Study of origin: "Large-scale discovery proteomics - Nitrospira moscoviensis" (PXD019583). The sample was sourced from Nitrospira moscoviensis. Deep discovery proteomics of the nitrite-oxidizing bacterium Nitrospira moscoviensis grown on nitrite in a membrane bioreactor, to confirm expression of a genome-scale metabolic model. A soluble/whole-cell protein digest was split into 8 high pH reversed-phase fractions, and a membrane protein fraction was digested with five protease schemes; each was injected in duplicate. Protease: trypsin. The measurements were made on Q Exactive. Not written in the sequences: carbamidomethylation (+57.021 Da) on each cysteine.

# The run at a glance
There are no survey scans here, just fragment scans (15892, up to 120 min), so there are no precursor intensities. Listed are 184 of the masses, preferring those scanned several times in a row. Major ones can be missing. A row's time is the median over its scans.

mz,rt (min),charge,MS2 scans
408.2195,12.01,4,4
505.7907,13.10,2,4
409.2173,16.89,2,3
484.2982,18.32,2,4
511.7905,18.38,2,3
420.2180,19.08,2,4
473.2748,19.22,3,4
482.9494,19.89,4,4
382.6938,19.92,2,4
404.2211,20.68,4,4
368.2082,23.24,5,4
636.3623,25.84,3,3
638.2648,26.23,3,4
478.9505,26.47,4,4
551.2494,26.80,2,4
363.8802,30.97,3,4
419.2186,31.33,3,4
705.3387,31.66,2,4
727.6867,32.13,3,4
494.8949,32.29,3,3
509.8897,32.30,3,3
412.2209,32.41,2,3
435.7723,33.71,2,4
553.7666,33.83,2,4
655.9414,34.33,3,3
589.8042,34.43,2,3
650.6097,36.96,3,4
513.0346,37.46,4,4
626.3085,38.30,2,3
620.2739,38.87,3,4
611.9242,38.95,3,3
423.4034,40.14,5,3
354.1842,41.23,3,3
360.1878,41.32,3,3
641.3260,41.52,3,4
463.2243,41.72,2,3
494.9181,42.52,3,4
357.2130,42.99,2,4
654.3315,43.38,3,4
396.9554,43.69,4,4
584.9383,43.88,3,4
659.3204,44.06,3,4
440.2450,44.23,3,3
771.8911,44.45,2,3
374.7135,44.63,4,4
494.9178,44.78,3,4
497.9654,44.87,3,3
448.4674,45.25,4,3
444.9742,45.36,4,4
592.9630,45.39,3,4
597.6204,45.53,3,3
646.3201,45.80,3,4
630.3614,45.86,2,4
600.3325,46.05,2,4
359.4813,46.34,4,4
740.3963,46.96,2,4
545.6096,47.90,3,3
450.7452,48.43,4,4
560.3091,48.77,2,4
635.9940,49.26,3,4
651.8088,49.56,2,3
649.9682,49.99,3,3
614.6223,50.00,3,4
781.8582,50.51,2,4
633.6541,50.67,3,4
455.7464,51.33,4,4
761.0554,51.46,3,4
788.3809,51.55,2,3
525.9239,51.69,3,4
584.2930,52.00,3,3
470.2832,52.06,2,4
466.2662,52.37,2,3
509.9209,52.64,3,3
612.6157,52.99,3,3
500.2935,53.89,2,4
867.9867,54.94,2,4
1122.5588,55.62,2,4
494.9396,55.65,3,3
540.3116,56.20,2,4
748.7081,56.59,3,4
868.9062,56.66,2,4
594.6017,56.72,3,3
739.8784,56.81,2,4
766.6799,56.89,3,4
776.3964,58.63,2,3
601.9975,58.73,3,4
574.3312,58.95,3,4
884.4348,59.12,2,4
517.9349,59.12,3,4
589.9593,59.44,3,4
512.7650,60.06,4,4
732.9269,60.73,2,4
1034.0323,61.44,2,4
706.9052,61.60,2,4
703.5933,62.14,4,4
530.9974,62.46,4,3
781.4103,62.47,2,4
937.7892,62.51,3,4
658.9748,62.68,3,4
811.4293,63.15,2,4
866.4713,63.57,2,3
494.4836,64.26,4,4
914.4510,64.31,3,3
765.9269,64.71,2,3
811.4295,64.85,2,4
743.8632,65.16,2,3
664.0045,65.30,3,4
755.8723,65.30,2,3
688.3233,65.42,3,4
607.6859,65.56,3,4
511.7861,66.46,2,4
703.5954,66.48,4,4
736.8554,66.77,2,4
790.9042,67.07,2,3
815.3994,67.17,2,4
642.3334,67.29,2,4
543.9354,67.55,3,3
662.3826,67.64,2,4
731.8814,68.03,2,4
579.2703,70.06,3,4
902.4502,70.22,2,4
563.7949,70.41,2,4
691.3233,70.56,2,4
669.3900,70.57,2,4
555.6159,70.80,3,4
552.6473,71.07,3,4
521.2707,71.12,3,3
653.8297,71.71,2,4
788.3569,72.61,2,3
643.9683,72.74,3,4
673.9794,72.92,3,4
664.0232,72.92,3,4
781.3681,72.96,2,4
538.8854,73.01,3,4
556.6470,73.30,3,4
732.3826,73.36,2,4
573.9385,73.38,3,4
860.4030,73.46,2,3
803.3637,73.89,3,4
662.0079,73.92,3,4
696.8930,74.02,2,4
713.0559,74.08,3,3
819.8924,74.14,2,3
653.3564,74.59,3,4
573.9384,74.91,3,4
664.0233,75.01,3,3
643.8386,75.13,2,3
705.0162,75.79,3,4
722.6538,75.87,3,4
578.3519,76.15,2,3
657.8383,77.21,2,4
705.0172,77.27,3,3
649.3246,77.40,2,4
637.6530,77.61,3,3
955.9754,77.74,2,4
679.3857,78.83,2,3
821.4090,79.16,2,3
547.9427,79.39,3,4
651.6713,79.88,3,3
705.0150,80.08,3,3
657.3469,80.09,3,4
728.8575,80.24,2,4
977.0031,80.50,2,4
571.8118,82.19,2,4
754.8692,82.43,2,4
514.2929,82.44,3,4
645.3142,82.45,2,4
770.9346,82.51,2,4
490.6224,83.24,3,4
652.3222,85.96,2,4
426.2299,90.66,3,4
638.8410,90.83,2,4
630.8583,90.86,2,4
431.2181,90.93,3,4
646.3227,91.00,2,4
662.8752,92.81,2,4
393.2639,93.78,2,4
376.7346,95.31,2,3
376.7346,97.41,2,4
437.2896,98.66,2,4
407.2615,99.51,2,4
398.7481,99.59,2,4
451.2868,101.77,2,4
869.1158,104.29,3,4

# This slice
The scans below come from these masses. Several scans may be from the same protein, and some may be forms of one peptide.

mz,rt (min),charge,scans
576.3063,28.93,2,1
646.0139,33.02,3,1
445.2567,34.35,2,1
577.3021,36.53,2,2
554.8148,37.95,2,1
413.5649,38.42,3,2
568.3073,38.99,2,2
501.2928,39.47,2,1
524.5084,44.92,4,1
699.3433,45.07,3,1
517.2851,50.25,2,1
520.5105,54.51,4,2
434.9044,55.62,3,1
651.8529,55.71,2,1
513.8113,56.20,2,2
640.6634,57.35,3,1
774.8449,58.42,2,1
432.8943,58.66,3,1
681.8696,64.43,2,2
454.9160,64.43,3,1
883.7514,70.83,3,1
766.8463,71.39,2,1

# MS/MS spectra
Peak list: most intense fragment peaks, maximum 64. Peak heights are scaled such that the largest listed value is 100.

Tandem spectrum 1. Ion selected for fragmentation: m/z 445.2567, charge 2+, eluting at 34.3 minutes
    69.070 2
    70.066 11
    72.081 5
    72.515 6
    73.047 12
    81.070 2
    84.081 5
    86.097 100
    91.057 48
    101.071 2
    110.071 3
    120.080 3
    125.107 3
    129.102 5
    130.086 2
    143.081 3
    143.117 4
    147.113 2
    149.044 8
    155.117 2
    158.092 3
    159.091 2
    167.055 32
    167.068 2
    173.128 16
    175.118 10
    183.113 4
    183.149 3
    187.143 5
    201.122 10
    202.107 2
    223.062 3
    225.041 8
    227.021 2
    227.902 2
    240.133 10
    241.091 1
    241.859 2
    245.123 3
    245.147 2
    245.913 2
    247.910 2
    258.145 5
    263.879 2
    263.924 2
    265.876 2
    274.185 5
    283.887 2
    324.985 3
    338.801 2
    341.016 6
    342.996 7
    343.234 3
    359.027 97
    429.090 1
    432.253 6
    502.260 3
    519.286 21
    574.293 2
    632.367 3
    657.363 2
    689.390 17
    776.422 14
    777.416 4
Fragment assignments: y1 at 175.118, y4 at 432.253, y5 at 519.286, y6 at 632.367, y7 at 689.390, y8 at 776.422, b2 at 201.122, b3 at 258.145, y1-NH3 at 158.092, y2-NH3 at 245.123, y5-NH3 at 502.260, b2-H2O at 183.113, b3-H2O at 240.133, a2 at 173.128, imm. L/I at 86.097
Interpretation: LSGLSGLSR (confidence 99%)
Source protein: lipopolysaccharide heptosyltransferase II (gmhB, A0A0K2GGF9)

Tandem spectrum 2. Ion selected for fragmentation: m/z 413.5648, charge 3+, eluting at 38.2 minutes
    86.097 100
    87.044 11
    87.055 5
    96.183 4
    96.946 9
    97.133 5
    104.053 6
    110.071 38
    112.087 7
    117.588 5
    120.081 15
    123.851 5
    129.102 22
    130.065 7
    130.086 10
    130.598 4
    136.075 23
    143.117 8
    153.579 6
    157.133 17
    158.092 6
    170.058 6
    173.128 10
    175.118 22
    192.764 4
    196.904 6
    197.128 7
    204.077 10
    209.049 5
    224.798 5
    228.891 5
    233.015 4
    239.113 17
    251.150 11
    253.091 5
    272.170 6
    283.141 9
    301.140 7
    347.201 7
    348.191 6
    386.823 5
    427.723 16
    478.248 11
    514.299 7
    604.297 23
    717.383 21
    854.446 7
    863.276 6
Fragment assignments: y1 at 175.118, y5 at 604.297, y6 at 717.383, y7 at 854.446, y7^2+ at 427.723, y8^2+ at 478.248, y1-NH3 at 158.092, a2 at 157.133, internal-TH at 239.113, internal-HL at 251.150, imm. L/I at 86.097, imm. N at 87.055, imm. H at 110.071, imm. R-NH3 at 112.087
Interpretation: LAVTHLSLNDR (confidence 99%)
Source protein: Carbamoyl phosphate synthase small chain (carA, A0A0K2GGG2)

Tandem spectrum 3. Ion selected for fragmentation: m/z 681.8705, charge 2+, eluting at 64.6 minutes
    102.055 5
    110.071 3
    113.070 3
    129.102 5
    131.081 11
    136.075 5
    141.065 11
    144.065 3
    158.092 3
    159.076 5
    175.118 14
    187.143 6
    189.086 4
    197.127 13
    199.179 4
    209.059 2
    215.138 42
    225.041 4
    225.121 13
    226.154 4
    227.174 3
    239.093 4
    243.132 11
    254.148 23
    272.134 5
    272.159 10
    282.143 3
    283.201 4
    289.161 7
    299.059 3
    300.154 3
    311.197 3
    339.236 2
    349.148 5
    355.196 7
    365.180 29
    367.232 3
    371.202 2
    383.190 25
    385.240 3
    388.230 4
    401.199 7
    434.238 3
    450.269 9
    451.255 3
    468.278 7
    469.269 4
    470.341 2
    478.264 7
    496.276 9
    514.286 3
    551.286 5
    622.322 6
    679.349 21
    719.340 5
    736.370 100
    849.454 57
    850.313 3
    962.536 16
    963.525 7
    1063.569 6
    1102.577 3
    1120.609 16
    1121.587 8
Fragment assignments: y1 at 175.118, y2 at 289.161, y3 at 388.230, y4 at 551.286, y5 at 622.322, y6 at 679.349, y7 at 736.370, y8 at 849.454, y9 at 962.536, y11 at 1120.609, b2 at 243.132, b3 at 300.154, b4 at 401.199, b5 at 514.286, y1-NH3 at 158.092, y2-NH3 at 272.134, y3-NH3 at 371.202, y7-NH3 at 719.340, b2-H2O at 225.121, b3-H2O at 282.143, b4-H2O at 383.190, b5-H2O at 496.276, a1 at 102.055, a2 at 215.138, a3 at 272.159, internal-GT-CO at 131.081, internal-GT-H2O at 141.065, internal-GT at 159.076, internal-LL-CO at 199.179, internal-LL at 227.174, internal-GGAY at 349.148, internal-LGTL at 385.240, imm. Y at 136.075
Interpretation: ELGTLLGGAYVNR (confidence 99%)
Source protein: Multidrug efflux system protein (NITMOv2_0022, A0A0K2G680)

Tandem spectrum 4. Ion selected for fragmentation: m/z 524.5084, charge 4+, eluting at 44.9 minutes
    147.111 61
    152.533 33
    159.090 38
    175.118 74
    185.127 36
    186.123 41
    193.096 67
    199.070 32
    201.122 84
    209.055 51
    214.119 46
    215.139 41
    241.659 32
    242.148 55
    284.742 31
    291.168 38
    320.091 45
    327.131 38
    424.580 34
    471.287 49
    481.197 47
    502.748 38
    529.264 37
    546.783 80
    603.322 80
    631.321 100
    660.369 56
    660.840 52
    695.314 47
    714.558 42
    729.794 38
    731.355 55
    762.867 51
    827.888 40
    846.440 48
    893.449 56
Fragment assignments: y1 at 147.111, y3 at 291.168, y5 at 529.264, y9 at 893.449, y11^2+ at 546.783, y12^2+ at 603.322, y13^2+ at 660.840, y15^2+ at 762.867, y10-NH3^2+ at 502.748, b4-H2O at 327.131, internal-GM[Oxidation]D at 320.091
Interpretation: AGDTILGM[Oxidation]DLAQGGHLTHGSK (confidence 90%)
Source protein: Serine hydroxymethyltransferase (glyA, A0A0K2G6K8)

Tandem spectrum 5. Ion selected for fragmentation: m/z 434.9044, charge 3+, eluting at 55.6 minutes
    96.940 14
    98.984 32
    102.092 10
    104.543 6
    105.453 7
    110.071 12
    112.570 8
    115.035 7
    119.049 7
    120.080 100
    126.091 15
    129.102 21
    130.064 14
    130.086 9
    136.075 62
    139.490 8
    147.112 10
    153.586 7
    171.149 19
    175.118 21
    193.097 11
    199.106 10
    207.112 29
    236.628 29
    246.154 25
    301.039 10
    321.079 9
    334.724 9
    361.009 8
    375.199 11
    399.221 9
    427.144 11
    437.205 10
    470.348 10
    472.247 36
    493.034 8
Fragment assignments: y1 at 175.118, y2 at 246.154, y3 at 375.199, y4 at 472.247, y4^2+ at 236.628, b4 at 399.221, a2 at 171.149, imm. F at 120.080
Interpretation: VVEAITAFPEAR (confidence 90%)
Source protein: Multidrug efflux system protein (NITMOv2_0022, A0A0K2G680)

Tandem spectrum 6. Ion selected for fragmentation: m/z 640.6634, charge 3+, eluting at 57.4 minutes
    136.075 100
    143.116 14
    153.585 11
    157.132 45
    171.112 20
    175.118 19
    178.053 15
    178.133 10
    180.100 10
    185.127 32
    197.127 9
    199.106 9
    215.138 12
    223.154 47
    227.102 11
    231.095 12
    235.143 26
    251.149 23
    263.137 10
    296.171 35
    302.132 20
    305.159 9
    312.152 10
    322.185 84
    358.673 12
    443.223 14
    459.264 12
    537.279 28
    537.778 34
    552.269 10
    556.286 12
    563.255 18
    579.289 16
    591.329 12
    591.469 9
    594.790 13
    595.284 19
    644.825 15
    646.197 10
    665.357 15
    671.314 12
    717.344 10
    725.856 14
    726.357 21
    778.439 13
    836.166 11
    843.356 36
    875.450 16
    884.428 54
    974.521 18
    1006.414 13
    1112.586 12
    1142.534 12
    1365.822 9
Fragment assignments: y1 at 175.118, y2 at 322.185, y5 at 579.289, y6^2+ at 358.673, y8 at 884.428, b2 at 251.149, b5 at 552.269, b6 at 665.357, b7 at 778.439, y2-NH3 at 305.159, a2 at 223.154, internal-TEA at 302.132, internal-PAHAAD at 563.255
Interpretation: HITEALIAADPAHAADFR as its M+1 isotope (confidence 99%)
Source protein: Putative Manganese transport system, periplasmic binding component (NITMOv2_0310, A0A0K2G717)

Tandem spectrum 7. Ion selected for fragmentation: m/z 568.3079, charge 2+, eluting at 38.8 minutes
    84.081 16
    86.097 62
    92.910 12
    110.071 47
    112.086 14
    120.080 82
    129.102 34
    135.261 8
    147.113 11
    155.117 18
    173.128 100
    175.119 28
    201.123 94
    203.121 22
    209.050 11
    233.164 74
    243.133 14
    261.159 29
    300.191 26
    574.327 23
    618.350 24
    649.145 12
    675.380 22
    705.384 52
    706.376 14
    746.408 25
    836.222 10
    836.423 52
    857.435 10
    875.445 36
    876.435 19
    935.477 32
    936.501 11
Fragment assignments: y1 at 175.119, y6 at 618.350, y7 at 705.384, y8 at 836.423, b2 at 201.123, b3 at 300.191, a2 at 173.128, imm. L/I at 86.097, imm. R-NH3 at 112.086
Interpretation: SIVMSGATTIR (confidence 99%)
Source protein: lipopolysaccharide heptosyltransferase II (gmhB, A0A0K2GGF9)

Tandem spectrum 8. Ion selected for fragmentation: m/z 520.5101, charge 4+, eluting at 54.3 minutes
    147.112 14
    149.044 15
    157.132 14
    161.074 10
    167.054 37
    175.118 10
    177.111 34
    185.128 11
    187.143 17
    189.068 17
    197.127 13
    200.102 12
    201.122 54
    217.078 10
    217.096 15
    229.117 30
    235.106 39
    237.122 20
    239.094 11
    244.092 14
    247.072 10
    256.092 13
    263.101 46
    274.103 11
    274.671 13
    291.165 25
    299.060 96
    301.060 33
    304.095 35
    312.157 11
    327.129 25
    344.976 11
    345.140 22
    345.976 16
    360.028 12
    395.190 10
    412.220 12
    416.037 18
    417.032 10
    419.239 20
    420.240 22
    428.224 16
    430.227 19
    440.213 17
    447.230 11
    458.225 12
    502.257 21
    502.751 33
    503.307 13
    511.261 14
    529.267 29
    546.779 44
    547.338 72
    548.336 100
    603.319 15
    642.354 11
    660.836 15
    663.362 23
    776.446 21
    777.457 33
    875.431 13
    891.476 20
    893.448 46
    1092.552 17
Relative to scan 4, the neutral mass is about 15.99 Da lighter. Recurring here: that scan's y1, y3, y5, y9, y11^2+, y12^2+ and y13^2+.
Fragment assignments: y1 at 147.112, y3 at 291.165, y4 at 428.224, y5 at 529.267, y6 at 642.354, y9 at 893.448, y9^2+ at 447.230, y10^2+ at 511.261, y11 at 1092.552, y11^2+ at 546.779, y12^2+ at 603.319, y13^2+ at 660.836, b3 at 244.092, b4 at 345.140, b5 at 458.225, y9-H2O at 875.431, y10-H2O^2+ at 502.257, y10-NH3^2+ at 502.751, b4-H2O at 327.129, b5-H2O at 440.213, a5 at 430.227, internal-GDT-H2O at 256.092, internal-GDT at 274.103, internal-GMD at 304.095
Interpretation: AGDTILGMDLAQGGHLTHGSK (confidence 99%)
Source protein: Serine hydroxymethyltransferase (glyA, A0A0K2G6K8)

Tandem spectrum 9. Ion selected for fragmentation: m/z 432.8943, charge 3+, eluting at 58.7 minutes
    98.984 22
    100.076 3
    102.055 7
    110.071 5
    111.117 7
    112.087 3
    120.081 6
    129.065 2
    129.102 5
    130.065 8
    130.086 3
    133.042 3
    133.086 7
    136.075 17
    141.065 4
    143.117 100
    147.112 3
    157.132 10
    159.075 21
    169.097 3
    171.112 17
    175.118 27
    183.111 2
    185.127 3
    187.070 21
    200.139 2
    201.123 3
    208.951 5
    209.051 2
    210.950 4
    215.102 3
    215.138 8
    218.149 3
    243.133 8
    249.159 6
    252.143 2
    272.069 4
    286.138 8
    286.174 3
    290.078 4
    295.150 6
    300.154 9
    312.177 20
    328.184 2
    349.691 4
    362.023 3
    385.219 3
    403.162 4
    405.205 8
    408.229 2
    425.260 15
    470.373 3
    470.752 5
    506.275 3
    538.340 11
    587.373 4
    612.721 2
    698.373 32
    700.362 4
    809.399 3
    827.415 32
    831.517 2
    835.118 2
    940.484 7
Fragment assignments: y1 at 175.118, y2 at 312.177, y3 at 425.260, y4 at 538.340, y5 at 698.373, y5^2+ at 349.691, y6 at 827.415, y7^2+ at 470.752, y8^2+ at 506.275, b2 at 171.112, b3 at 286.138, y2-NH3 at 295.150, y3-NH3 at 408.229, y6-H2O at 809.399, y6-H2O^2+ at 405.205, a2 at 143.117, internal-AL-CO at 157.132, internal-DA-CO at 159.075, internal-AL at 185.127, internal-DA at 187.070, internal-VD at 215.102, internal-LE-CO at 215.138, internal-LE at 243.133, internal-EC-H2O at 272.069, internal-EC at 290.078, internal-DAL at 300.154, internal-LEC at 403.162, imm. E at 102.055, imm. H at 110.071, imm. R-NH3 at 112.087, imm. C(cam) at 133.042
Interpretation: AVDALECLIHR (confidence 99%)
Source protein: Peptidyl-tRNA hydrolase (pth, A0A0K2G8A0)

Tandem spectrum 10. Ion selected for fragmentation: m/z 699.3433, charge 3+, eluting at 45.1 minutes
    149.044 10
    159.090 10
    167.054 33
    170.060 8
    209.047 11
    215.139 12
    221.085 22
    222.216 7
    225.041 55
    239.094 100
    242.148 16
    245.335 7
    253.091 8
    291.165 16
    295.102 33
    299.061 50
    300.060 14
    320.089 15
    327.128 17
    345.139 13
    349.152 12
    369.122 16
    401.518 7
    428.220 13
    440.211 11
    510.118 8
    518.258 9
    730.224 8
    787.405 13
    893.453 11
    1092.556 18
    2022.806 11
Fragment assignments: y3 at 291.165, y4 at 428.220, y9 at 893.453, y11 at 1092.556, b4 at 345.139, b4-H2O at 327.128, b5-H2O at 440.211
Interpretation: AGDTILGM[Oxidation]DLAQGGHLTHGSK as its M+1 isotope (confidence 90%)
Source protein: Serine hydroxymethyltransferase (glyA, A0A0K2G6K8)

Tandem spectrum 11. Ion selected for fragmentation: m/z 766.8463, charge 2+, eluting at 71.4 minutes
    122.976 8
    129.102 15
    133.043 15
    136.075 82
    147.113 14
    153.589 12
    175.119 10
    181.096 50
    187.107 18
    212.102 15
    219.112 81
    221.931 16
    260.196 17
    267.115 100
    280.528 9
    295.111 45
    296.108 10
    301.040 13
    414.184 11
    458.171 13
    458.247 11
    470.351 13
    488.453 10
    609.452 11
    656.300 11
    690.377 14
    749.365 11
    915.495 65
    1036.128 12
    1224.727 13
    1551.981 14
Fragment assignments: y1 at 147.113, y2 at 260.196, y6 at 690.377, y8 at 915.495, y8^2+ at 458.247, b2 at 295.111, b3 at 458.171, y1-H2O at 129.102, a2 at 267.115, imm. C(cam) at 133.043, imm. Y at 136.075
Interpretation: YMYCPQGMLELK (confidence 99%)
Source protein: RNA polymerase, sigma-54 (Sigma N) factor (rpoN, A0A0K2G9L8)

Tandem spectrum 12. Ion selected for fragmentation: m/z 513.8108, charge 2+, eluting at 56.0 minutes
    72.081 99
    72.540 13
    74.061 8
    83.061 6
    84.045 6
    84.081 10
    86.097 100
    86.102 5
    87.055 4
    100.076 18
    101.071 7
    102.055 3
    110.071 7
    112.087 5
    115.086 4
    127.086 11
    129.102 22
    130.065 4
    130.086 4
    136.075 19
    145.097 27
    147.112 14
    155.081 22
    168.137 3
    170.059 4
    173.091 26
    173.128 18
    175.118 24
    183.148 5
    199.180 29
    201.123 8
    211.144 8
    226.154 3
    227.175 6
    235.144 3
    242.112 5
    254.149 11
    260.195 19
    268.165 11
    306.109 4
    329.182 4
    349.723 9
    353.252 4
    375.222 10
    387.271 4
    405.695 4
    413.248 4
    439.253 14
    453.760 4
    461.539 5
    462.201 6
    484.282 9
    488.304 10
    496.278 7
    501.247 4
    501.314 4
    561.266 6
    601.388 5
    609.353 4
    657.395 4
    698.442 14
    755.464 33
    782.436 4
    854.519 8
Fragment assignments: y1 at 147.112, y2 at 260.195, y3 at 375.222, y4 at 488.304, y5 at 601.388, y6 at 698.442, y6^2+ at 349.723, y7 at 755.464, y8 at 854.519, b2 at 173.091, b4 at 329.182, y1-H2O at 129.102, y1-NH3 at 130.086, b2-H2O at 155.081, b3-H2O at 254.149, a2 at 145.097, internal-TV-CO at 173.128, internal-PL-CO at 183.148, internal-LL-CO at 199.180, internal-TV at 201.123, internal-PL at 211.144, internal-LL at 227.175, internal-GPL at 268.165, internal-PLLD at 439.253, imm. V at 72.081, imm. T at 74.061, imm. K-NH3 at 84.081, imm. L/I at 86.097
Interpretation: ATVGPLLDLK (confidence 99%)
Source protein: Multidrug efflux system protein (NITMOv2_0022, A0A0K2G680)

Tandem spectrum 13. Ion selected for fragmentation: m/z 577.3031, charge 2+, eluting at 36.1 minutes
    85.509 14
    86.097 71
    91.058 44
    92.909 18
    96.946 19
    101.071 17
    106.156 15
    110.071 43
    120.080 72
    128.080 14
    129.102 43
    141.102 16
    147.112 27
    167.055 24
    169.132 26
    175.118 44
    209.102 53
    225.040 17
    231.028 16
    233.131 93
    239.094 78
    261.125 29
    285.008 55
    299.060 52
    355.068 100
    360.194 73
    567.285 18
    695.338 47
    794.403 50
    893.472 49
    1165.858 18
Fragment assignments: y1 at 175.118, y5 at 567.285, y7 at 695.338, y8 at 794.403, y9 at 893.472, b2 at 261.125, b3 at 360.194, a2 at 233.131, imm. L/I at 86.097
Interpretation: M[Oxidation]IVVGASAYAR (confidence 99%)
Source protein: Serine hydroxymethyltransferase (glyA, A0A0K2G6K8)

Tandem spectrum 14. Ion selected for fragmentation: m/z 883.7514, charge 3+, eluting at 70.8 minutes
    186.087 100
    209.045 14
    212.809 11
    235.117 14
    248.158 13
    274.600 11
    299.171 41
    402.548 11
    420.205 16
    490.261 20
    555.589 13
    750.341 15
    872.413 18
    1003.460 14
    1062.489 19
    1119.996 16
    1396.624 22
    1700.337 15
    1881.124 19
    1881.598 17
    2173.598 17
Fragment assignments: y4 at 490.261, y10 at 1062.489, y13 at 1396.624, y16^2+ at 872.413, b2 at 186.087, b3 at 299.171, internal-PH at 235.117
Interpretation: GQIITMTCPHIGNYGVTAEDVESR as its M+1 isotope (confidence 90%)
Source protein: Carbamoyl phosphate synthase small chain (carA, A0A0K2GGG2)

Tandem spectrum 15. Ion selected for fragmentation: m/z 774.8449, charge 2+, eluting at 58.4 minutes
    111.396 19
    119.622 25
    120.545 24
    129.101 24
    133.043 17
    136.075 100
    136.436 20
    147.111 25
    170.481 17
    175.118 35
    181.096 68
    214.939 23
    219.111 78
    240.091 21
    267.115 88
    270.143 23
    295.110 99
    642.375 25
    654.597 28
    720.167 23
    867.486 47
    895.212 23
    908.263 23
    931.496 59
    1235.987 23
Compared with scan 11, the neutral mass is about 16.00 Da heavier. The peaks in common include that scan's b2 and y1. Shifted by that mass: scan 11's y8 to 931.496.
Fragment assignments: y1 at 147.111, y8 at 931.496, b2 at 295.110, y1-H2O at 129.101, a2 at 267.115, imm. C(cam) at 133.043, imm. Y at 136.075
Interpretation: YMYCPQGM[Oxidation]LELK (confidence 90%)
Source protein: RNA polymerase, sigma-54 (Sigma N) factor (rpoN, A0A0K2G9L8)

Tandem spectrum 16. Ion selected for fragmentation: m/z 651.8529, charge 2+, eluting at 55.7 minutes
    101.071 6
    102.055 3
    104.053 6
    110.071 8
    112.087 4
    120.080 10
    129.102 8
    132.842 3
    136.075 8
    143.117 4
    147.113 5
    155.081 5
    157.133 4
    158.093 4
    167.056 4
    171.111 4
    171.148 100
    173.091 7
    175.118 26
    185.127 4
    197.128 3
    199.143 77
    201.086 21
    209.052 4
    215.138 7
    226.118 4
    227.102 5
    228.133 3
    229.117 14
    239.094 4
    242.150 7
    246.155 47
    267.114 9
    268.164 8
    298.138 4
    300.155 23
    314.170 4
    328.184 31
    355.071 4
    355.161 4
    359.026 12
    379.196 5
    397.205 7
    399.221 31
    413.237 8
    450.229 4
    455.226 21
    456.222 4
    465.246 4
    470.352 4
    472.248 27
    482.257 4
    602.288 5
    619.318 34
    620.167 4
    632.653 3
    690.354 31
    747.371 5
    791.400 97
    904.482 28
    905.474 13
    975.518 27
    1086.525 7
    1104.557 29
The same neutral mass as scan 5, in a different charge state and at about the same time. Shared peaks include scan 5's b4, y1, y2 and y4.
Fragment assignments: y1 at 175.118, y2 at 246.155, y4 at 472.248, y5 at 619.318, y6 at 690.354, y7 at 791.400, y8 at 904.482, y9 at 975.518, y10 at 1104.557, b2 at 199.143, b3 at 328.184, b4 at 399.221, y1-NH3 at 158.093, y4-NH3 at 455.226, y5-NH3 at 602.288, a2 at 171.148, internal-TA-H2O at 155.081, internal-AI-CO at 157.133, internal-TA at 173.091, internal-AI at 185.127, internal-IT-H2O at 197.128, internal-EA at 201.086, internal-IT at 215.138, internal-PE at 227.102, internal-VE at 229.117, internal-PEA at 298.138, internal-VEA at 300.155, internal-EAI at 314.170, internal-VEAI at 413.237, imm. E at 102.055, imm. R-NH3 at 112.087, imm. F at 120.080
Interpretation: VVEAITAFPEAR (confidence 99%)
Source protein: Multidrug efflux system protein (NITMOv2_0022, A0A0K2G680)

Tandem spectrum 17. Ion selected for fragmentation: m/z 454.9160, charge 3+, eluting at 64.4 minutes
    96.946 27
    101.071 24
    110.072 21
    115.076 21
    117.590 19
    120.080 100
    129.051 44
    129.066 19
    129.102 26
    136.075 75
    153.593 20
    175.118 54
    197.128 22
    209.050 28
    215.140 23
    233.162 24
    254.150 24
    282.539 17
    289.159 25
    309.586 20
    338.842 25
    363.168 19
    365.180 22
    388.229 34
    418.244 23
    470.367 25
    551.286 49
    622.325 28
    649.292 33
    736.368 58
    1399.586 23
The same neutral mass as scan 3, at another charge and at about the same time. Shared peaks include scan 3's y1, y2, y3, y4, y5 and y7.
Fragment assignments: y1 at 175.118, y2 at 289.159, y3 at 388.229, y4 at 551.286, y5 at 622.325, y7 at 736.368, a2 at 215.140, imm. Y at 136.075
Interpretation: ELGTLLGGAYVNR (confidence 99%)
Source protein: Multidrug efflux system protein (NITMOv2_0022, A0A0K2G680)

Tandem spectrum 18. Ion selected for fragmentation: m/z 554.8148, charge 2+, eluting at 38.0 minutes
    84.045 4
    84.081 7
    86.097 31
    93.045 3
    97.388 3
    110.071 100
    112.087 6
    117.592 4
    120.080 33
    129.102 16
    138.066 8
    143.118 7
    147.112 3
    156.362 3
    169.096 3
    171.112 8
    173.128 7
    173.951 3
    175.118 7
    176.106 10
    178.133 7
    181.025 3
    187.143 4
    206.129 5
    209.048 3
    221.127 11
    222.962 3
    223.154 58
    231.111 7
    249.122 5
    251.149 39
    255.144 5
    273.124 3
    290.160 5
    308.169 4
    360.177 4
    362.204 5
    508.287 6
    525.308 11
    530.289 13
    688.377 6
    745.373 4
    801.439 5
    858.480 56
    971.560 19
Fragment assignments: y1 at 175.118, y5 at 525.308, y6 at 688.377, y8 at 858.480, y9 at 971.560, b2 at 251.149, b3 at 308.169, y2-NH3 at 255.144, y5-NH3 at 508.287, b3-H2O at 290.160, a2 at 223.154, internal-LG-CO at 143.118, internal-LG at 171.112, imm. L/I at 86.097, imm. H at 110.071, imm. R-NH3 at 112.087
Interpretation: HLGLYPVGPR (confidence 99%)
Source protein: GspL periplasmic domain-containing protein (NITMOv2_2113, A0A0K2GC50)

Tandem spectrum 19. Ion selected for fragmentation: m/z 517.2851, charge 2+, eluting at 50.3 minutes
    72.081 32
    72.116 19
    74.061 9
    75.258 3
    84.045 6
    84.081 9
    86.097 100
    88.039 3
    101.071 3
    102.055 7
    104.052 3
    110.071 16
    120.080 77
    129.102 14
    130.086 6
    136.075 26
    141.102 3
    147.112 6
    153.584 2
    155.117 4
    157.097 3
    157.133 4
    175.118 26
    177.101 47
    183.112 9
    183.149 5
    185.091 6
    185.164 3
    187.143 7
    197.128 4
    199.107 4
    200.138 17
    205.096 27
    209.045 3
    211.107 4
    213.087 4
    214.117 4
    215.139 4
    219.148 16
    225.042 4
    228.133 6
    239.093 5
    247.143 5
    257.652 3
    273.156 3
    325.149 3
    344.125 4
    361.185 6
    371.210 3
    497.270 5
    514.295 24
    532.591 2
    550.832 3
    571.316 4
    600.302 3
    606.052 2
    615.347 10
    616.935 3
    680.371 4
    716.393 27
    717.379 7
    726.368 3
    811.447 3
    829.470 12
Fragment assignments: y1 at 175.118, y4 at 514.295, y4^2+ at 257.652, y5 at 615.347, y6 at 716.393, y7 at 829.470, b2 at 205.096, y4-NH3 at 497.270, a2 at 177.101, internal-LT-CO at 187.143, internal-LT-H2O at 197.128, internal-TP at 199.107, internal-LT at 215.139, imm. T at 74.061, imm. E-H2O at 84.045, imm. L/I at 86.097, imm. E at 102.055, imm. F at 120.080
Interpretation: GFLTTPIER (confidence 99%)
Source protein: Multidrug efflux system protein (NITMOv2_0022, A0A0K2G680)

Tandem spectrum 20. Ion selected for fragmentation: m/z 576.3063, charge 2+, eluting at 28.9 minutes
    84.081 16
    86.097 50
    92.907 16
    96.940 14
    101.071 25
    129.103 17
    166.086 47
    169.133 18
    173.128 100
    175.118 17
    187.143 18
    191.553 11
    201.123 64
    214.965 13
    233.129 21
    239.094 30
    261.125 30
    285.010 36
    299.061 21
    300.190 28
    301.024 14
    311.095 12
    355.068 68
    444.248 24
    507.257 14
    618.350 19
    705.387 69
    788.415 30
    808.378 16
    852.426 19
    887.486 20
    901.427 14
Compared with scan 7, the neutral mass is about 16.00 Da heavier. The peaks in common include that scan's b2, b3, y1, y6 and y7. Shifted by that mass: that scan's y8 to 852.426.
Fragment assignments: y1 at 175.118, y6 at 618.350, y7 at 705.387, y8 at 852.426, b2 at 201.123, b3 at 300.190, y9-CH4SO at 887.486, a2 at 173.128, imm. L/I at 86.097
Interpretation: SIVM[Oxidation]SGATTIR (confidence 99%)
Source protein: lipopolysaccharide heptosyltransferase II (gmhB, A0A0K2GGF9)

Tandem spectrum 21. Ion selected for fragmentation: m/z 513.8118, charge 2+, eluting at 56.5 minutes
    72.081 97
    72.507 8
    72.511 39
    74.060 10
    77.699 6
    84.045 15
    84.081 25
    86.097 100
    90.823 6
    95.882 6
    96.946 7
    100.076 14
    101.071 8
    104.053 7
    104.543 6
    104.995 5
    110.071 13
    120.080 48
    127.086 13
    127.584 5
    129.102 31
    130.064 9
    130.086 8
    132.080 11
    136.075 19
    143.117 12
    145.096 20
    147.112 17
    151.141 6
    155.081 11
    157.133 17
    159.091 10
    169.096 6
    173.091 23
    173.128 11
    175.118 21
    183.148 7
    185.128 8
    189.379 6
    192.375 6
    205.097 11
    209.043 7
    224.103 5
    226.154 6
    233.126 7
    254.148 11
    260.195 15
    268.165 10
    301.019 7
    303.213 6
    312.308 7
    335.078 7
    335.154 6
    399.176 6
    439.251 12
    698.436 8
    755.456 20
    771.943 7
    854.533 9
Same precursor as scan 12 and at about the same time. Recurring here: scan 12's b2, y1, y2, y6, y7 and y8.
Fragment assignments: y1 at 147.112, y2 at 260.195, y6 at 698.436, y7 at 755.456, y8 at 854.533, b2 at 173.091, y1-H2O at 129.102, y1-NH3 at 130.086, b2-H2O at 155.081, b3-H2O at 254.148, a2 at 145.096, internal-GPL at 268.165, internal-PLLD at 439.251, imm. V at 72.081, imm. T at 74.060, imm. K-NH3 at 84.081, imm. L/I at 86.097
Interpretation: ATVGPLLDLK (confidence 99%)
Source protein: Multidrug efflux system protein (NITMOv2_0022, A0A0K2G680)

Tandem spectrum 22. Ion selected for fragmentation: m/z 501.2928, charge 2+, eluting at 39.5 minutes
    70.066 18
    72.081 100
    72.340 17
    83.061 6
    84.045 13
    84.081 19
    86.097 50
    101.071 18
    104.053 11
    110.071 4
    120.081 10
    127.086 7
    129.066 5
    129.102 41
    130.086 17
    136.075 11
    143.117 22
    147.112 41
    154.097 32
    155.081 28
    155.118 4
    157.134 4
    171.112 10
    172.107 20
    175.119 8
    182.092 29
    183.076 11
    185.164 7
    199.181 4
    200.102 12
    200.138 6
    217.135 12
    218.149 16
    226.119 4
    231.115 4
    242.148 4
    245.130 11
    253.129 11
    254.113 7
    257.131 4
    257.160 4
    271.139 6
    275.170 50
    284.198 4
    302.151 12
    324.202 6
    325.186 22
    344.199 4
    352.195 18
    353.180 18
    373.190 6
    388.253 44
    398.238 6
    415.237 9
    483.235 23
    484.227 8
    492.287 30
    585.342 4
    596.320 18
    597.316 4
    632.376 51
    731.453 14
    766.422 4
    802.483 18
Fragment assignments: y1 at 147.112, y2 at 218.149, y3 at 275.170, y4 at 388.253, y6 at 632.376, y7 at 731.453, y8 at 802.483, b2 at 200.102, b3 at 271.139, y1-H2O at 129.102, y1-NH3 at 130.086, y2-H2O at 200.138, y3-H2O at 257.160, b2-H2O at 182.092, b2-NH3 at 183.076, b3-H2O at 253.129, b3-NH3 at 254.113, b4-H2O at 352.195, b4-NH3 at 353.180, b5-H2O at 483.235, b6-H2O at 596.320, b8-H2O at 766.422, a1 at 101.071, a2 at 172.107, precursor-H2O^2+ at 492.287, internal-GA at 129.066, internal-AV-CO at 143.117, internal-AV at 171.112, internal-MI-CO at 217.135, internal-VM at 231.115, internal-AAV at 242.148, internal-MI at 245.130, internal-ILG at 284.198, internal-AVM at 302.151, internal-VMI at 344.199, internal-AAVM at 373.190, internal-AVMI at 415.237, imm. V at 72.081, imm. Q-NH3 at 84.045, imm. K-NH3 at 84.081, imm. L/I at 86.097, imm. M at 104.053
Interpretation: QAAVMILGAK (confidence 99%)
Source protein: lipopolysaccharide heptosyltransferase II (gmhB, A0A0K2GGF9)

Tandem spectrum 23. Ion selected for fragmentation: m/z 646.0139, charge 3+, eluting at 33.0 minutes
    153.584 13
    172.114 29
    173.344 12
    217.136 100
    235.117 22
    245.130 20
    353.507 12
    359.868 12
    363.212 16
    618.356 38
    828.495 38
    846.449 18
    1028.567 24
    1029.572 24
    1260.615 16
Fragment assignments: y6 at 618.356, y8 at 828.495, y10 at 1028.567, y16^2+ at 846.449, b2 at 245.130, a2 at 217.136, internal-PH at 235.117, internal-PHK at 363.212, y10 M+1 at 1029.572
Interpretation: MIATEPHKAEPITATVAR (confidence 60%)
Source protein: Vitamin B12 import system, permease protein BtuC (btuC, A0A0K2GBC7), if the peptide is right

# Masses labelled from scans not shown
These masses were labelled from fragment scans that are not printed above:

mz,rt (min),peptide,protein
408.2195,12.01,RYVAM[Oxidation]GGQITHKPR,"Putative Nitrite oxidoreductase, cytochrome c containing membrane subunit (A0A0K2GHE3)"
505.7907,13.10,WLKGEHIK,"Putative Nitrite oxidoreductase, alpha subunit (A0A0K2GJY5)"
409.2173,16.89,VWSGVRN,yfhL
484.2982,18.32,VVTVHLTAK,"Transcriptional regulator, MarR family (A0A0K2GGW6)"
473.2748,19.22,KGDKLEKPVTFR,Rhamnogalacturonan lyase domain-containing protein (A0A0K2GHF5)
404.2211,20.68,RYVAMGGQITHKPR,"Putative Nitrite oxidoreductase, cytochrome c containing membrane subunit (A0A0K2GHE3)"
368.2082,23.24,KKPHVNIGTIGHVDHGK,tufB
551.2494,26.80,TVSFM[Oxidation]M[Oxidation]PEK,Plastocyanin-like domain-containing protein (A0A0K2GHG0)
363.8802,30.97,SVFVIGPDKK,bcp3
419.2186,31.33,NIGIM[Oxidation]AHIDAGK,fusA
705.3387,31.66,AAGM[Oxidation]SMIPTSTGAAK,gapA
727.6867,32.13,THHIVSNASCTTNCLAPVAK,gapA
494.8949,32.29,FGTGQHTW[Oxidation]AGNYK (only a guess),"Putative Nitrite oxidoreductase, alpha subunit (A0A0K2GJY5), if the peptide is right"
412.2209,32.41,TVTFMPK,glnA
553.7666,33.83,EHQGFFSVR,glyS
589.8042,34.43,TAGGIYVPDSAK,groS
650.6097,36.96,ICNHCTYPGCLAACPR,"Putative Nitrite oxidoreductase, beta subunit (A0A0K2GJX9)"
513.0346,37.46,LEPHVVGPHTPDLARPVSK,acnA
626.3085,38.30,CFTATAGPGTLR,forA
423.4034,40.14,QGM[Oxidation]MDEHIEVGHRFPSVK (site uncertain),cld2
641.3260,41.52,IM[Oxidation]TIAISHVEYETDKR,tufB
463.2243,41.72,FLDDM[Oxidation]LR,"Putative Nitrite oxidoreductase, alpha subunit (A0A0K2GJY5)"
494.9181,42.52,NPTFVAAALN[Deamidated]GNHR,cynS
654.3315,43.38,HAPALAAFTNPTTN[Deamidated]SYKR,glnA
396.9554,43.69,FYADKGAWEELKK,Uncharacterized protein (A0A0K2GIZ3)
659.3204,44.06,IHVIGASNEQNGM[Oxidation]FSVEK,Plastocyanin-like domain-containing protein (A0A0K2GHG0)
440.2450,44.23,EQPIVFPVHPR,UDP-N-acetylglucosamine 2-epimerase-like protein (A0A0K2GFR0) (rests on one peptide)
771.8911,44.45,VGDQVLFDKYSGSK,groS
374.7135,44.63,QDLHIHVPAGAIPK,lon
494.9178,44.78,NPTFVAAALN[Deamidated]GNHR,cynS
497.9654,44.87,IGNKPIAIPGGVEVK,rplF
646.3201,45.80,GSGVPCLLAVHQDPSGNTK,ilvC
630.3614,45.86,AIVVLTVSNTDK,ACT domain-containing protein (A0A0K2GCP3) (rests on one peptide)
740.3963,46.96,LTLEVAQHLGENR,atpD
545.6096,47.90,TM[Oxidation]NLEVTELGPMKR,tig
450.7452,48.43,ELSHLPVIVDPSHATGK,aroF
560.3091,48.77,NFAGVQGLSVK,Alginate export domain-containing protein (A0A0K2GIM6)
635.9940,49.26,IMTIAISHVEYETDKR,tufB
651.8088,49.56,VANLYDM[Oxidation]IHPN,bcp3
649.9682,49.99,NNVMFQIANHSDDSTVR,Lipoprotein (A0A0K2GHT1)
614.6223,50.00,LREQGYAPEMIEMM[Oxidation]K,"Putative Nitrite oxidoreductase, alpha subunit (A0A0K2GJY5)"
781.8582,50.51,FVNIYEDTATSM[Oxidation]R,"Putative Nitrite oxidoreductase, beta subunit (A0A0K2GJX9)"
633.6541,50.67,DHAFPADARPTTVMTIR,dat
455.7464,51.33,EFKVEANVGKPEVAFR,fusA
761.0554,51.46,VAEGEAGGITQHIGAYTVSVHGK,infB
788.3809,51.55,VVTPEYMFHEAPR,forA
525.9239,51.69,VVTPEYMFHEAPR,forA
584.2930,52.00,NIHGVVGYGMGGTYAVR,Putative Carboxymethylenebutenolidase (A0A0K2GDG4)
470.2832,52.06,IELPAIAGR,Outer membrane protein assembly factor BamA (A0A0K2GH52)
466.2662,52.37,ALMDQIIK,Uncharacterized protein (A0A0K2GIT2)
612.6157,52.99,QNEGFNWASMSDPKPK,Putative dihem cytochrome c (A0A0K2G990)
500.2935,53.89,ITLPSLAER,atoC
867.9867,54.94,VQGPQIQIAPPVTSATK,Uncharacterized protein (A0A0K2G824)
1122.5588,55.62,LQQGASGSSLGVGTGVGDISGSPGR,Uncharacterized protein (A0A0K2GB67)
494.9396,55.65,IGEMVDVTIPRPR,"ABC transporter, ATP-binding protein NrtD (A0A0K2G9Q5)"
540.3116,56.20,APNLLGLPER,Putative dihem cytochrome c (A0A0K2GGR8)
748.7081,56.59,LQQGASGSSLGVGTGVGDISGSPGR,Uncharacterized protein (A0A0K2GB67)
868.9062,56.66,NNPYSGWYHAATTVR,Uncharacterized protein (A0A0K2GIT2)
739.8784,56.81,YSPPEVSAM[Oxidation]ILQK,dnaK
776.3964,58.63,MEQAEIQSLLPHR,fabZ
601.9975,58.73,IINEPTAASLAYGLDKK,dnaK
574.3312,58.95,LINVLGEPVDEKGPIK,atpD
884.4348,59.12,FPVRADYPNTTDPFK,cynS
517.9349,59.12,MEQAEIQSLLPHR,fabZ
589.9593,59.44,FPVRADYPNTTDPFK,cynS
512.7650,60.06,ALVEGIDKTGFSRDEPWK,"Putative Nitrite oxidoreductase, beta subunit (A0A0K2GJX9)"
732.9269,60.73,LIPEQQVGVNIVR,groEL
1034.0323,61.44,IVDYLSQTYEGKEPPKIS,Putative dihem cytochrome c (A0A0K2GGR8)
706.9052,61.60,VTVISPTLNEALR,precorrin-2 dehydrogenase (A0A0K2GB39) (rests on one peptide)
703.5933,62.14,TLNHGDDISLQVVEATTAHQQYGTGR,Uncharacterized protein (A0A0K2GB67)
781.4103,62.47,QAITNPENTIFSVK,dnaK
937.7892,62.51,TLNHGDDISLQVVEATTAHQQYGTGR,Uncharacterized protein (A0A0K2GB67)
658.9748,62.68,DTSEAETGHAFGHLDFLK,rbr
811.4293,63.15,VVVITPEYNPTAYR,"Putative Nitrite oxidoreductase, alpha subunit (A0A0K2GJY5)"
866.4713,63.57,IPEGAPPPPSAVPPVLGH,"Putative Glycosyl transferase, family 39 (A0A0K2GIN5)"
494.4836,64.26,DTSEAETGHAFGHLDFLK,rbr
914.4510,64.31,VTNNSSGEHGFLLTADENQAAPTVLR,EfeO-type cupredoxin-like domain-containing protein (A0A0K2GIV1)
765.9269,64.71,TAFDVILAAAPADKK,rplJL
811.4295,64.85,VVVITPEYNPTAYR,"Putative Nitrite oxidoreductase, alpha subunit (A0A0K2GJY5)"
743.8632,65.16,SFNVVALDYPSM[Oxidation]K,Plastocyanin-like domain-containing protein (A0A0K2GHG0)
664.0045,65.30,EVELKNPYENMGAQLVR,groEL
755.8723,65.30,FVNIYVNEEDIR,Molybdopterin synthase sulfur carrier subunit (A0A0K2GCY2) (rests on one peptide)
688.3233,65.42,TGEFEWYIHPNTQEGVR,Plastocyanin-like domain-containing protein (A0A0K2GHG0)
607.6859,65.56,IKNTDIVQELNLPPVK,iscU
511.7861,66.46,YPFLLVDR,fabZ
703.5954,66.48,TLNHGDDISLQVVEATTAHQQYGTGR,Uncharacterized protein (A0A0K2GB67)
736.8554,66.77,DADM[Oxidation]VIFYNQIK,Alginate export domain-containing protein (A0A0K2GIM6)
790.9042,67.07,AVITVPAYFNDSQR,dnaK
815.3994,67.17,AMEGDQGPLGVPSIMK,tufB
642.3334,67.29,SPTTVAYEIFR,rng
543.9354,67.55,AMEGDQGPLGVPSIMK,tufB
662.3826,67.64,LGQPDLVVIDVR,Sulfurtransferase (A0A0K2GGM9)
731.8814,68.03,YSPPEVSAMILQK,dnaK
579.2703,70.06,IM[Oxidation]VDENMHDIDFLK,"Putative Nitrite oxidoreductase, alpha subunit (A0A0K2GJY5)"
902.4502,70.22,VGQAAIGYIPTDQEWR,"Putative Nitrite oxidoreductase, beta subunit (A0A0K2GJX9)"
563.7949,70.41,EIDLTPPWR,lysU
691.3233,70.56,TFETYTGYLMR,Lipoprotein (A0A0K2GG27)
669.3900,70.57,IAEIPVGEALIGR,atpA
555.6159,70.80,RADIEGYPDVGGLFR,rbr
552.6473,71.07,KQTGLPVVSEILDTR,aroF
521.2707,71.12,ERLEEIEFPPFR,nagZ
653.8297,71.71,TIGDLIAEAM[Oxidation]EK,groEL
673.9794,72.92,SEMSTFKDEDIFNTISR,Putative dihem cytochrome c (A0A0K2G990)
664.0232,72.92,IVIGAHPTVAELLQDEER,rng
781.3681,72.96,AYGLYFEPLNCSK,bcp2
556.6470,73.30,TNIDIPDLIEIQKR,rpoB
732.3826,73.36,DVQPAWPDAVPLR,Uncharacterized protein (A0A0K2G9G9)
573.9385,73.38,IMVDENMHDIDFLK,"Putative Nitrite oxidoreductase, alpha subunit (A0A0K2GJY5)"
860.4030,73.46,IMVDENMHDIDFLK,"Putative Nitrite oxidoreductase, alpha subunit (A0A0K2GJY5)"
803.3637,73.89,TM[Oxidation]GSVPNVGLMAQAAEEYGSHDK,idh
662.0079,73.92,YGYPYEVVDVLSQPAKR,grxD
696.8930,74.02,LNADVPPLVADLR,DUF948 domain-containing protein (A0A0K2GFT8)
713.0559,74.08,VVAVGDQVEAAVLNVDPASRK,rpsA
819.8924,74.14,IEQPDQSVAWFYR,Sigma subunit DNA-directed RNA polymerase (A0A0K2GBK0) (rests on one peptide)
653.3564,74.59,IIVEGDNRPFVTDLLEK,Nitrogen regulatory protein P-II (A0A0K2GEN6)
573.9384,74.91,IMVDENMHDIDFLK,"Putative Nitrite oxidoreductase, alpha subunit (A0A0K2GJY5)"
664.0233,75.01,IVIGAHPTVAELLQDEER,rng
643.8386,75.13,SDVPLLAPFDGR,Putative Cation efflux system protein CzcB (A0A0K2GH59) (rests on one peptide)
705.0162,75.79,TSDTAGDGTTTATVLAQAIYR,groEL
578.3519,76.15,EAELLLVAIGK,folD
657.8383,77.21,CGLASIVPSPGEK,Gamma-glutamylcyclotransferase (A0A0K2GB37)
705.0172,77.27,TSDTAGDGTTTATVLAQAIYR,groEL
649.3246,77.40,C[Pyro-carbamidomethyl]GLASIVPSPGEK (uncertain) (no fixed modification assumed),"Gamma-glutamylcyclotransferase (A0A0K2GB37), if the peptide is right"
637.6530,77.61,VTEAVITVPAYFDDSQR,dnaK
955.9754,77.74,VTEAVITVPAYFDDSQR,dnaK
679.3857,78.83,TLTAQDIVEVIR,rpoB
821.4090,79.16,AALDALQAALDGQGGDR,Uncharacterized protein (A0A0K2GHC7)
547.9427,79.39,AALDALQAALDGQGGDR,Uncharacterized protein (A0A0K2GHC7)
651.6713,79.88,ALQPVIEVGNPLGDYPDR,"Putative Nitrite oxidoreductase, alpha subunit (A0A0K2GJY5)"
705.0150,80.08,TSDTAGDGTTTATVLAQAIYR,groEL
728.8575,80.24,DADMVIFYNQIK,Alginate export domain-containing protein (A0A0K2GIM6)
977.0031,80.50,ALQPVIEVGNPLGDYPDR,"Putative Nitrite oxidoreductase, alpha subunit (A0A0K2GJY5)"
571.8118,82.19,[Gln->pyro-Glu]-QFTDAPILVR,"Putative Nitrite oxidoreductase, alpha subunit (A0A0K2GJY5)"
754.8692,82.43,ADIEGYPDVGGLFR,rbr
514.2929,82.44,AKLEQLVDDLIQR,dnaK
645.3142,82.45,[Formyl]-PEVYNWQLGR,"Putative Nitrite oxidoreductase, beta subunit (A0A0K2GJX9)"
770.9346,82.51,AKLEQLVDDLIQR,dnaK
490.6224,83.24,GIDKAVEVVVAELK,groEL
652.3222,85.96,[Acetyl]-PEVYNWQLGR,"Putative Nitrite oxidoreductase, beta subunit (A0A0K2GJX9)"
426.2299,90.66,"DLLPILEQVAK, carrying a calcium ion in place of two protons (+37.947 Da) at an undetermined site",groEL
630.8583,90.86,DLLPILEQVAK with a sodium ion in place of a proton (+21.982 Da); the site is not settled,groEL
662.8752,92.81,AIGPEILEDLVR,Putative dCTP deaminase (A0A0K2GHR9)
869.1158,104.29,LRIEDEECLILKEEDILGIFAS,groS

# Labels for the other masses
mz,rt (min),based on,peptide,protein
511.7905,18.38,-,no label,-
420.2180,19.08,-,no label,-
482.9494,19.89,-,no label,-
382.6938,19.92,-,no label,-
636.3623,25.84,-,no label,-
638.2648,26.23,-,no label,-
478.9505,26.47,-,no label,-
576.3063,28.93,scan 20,SIVM[Oxidation]SGATTIR,gmhB
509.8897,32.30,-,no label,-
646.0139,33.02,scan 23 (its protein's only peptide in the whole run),MIATEPHKAEPITATVAR (uncertain),"btuC, if the peptide is right (rests on one peptide)"
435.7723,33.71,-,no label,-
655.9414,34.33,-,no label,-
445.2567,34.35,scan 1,LSGLSGLSR,gmhB
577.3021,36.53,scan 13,M[Oxidation]IVVGASAYAR,glyA
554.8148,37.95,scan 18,HLGLYPVGPR,GspL periplasmic domain-containing protein (A0A0K2GC50)
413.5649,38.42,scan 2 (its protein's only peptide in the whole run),LAVTHLSLNDR,carA (rests on one peptide)
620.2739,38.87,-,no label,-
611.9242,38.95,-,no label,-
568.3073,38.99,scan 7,SIVMSGATTIR,gmhB
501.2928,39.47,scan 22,QAAVMILGAK,gmhB
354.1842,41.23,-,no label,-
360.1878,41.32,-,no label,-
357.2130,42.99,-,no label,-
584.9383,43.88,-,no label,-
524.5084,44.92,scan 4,AGDTILGM[Oxidation]DLAQGGHLTHGSK,glyA
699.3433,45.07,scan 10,AGDTILGM[Oxidation]DLAQGGHLTHGSK as its M+1 isotope,glyA
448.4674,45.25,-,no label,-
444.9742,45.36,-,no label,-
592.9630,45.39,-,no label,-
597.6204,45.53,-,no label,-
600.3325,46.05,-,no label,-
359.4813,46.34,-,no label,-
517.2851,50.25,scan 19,GFLTTPIER,Multidrug efflux system protein (A0A0K2G680)
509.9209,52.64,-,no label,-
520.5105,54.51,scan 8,AGDTILGMDLAQGGHLTHGSK,glyA
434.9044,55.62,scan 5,VVEAITAFPEAR,Multidrug efflux system protein (A0A0K2G680)
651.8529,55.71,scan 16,VVEAITAFPEAR,Multidrug efflux system protein (A0A0K2G680)
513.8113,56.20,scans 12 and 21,ATVGPLLDLK,Multidrug efflux system protein (A0A0K2G680)
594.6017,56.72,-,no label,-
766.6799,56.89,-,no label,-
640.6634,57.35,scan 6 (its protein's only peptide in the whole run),HITEALIAADPAHAADFR as its M+1 isotope,"Putative Manganese transport system, periplasmic binding component (A0A0K2G717) (rests on one peptide)"
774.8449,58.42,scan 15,YMYCPQGM[Oxidation]LELK,rpoN
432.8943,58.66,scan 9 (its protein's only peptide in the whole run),AVDALECLIHR,pth (rests on one peptide)
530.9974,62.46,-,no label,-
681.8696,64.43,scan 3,ELGTLLGGAYVNR,Multidrug efflux system protein (A0A0K2G680)
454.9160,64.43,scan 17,ELGTLLGGAYVNR,Multidrug efflux system protein (A0A0K2G680)
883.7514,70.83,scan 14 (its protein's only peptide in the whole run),GQIITMTCPHIGNYGVTAEDVESR as its M+1 isotope,carA (rests on one peptide)
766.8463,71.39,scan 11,YMYCPQGMLELK,rpoN
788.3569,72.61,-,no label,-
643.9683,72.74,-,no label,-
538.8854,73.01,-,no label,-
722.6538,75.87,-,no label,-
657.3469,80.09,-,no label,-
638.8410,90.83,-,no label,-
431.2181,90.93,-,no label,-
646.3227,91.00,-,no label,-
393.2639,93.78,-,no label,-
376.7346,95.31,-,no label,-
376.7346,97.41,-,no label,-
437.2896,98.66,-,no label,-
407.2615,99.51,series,"likely an ethoxylated polymer, one of a series with steps of C2H4O",-
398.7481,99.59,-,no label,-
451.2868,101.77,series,"likely an ethoxylated polymer, one of a series with steps of C2H4O",-

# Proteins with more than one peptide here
- Scans 1, 7, 20 and 22: 3 peptides of lipopolysaccharide heptosyltransferase II (gmhB, A0A0K2GGF9). These scans cover residues 237-246, 263-273 and 362-370 of its 594 residues.
- Scans 2 and 14: 2 peptides of Carbamoyl phosphate synthase small chain (carA, A0A0K2GGG2). These scans cover residues 49-72 and 338-348 of its 392 residues.
- Scans 3, 5, 12, 16, 17, 19 and 21: 4 peptides of Multidrug efflux system protein (NITMOv2_0022, A0A0K2G680). These scans cover residues 62-70, 582-593, 721-733 and 753-762 of its 1031 residues.
- Scans 4, 8, 10 and 13: 2 peptides of Serine hydroxymethyltransferase (glyA, A0A0K2G6K8). These scans cover residues 115-135 and 173-183 of its 420 residues.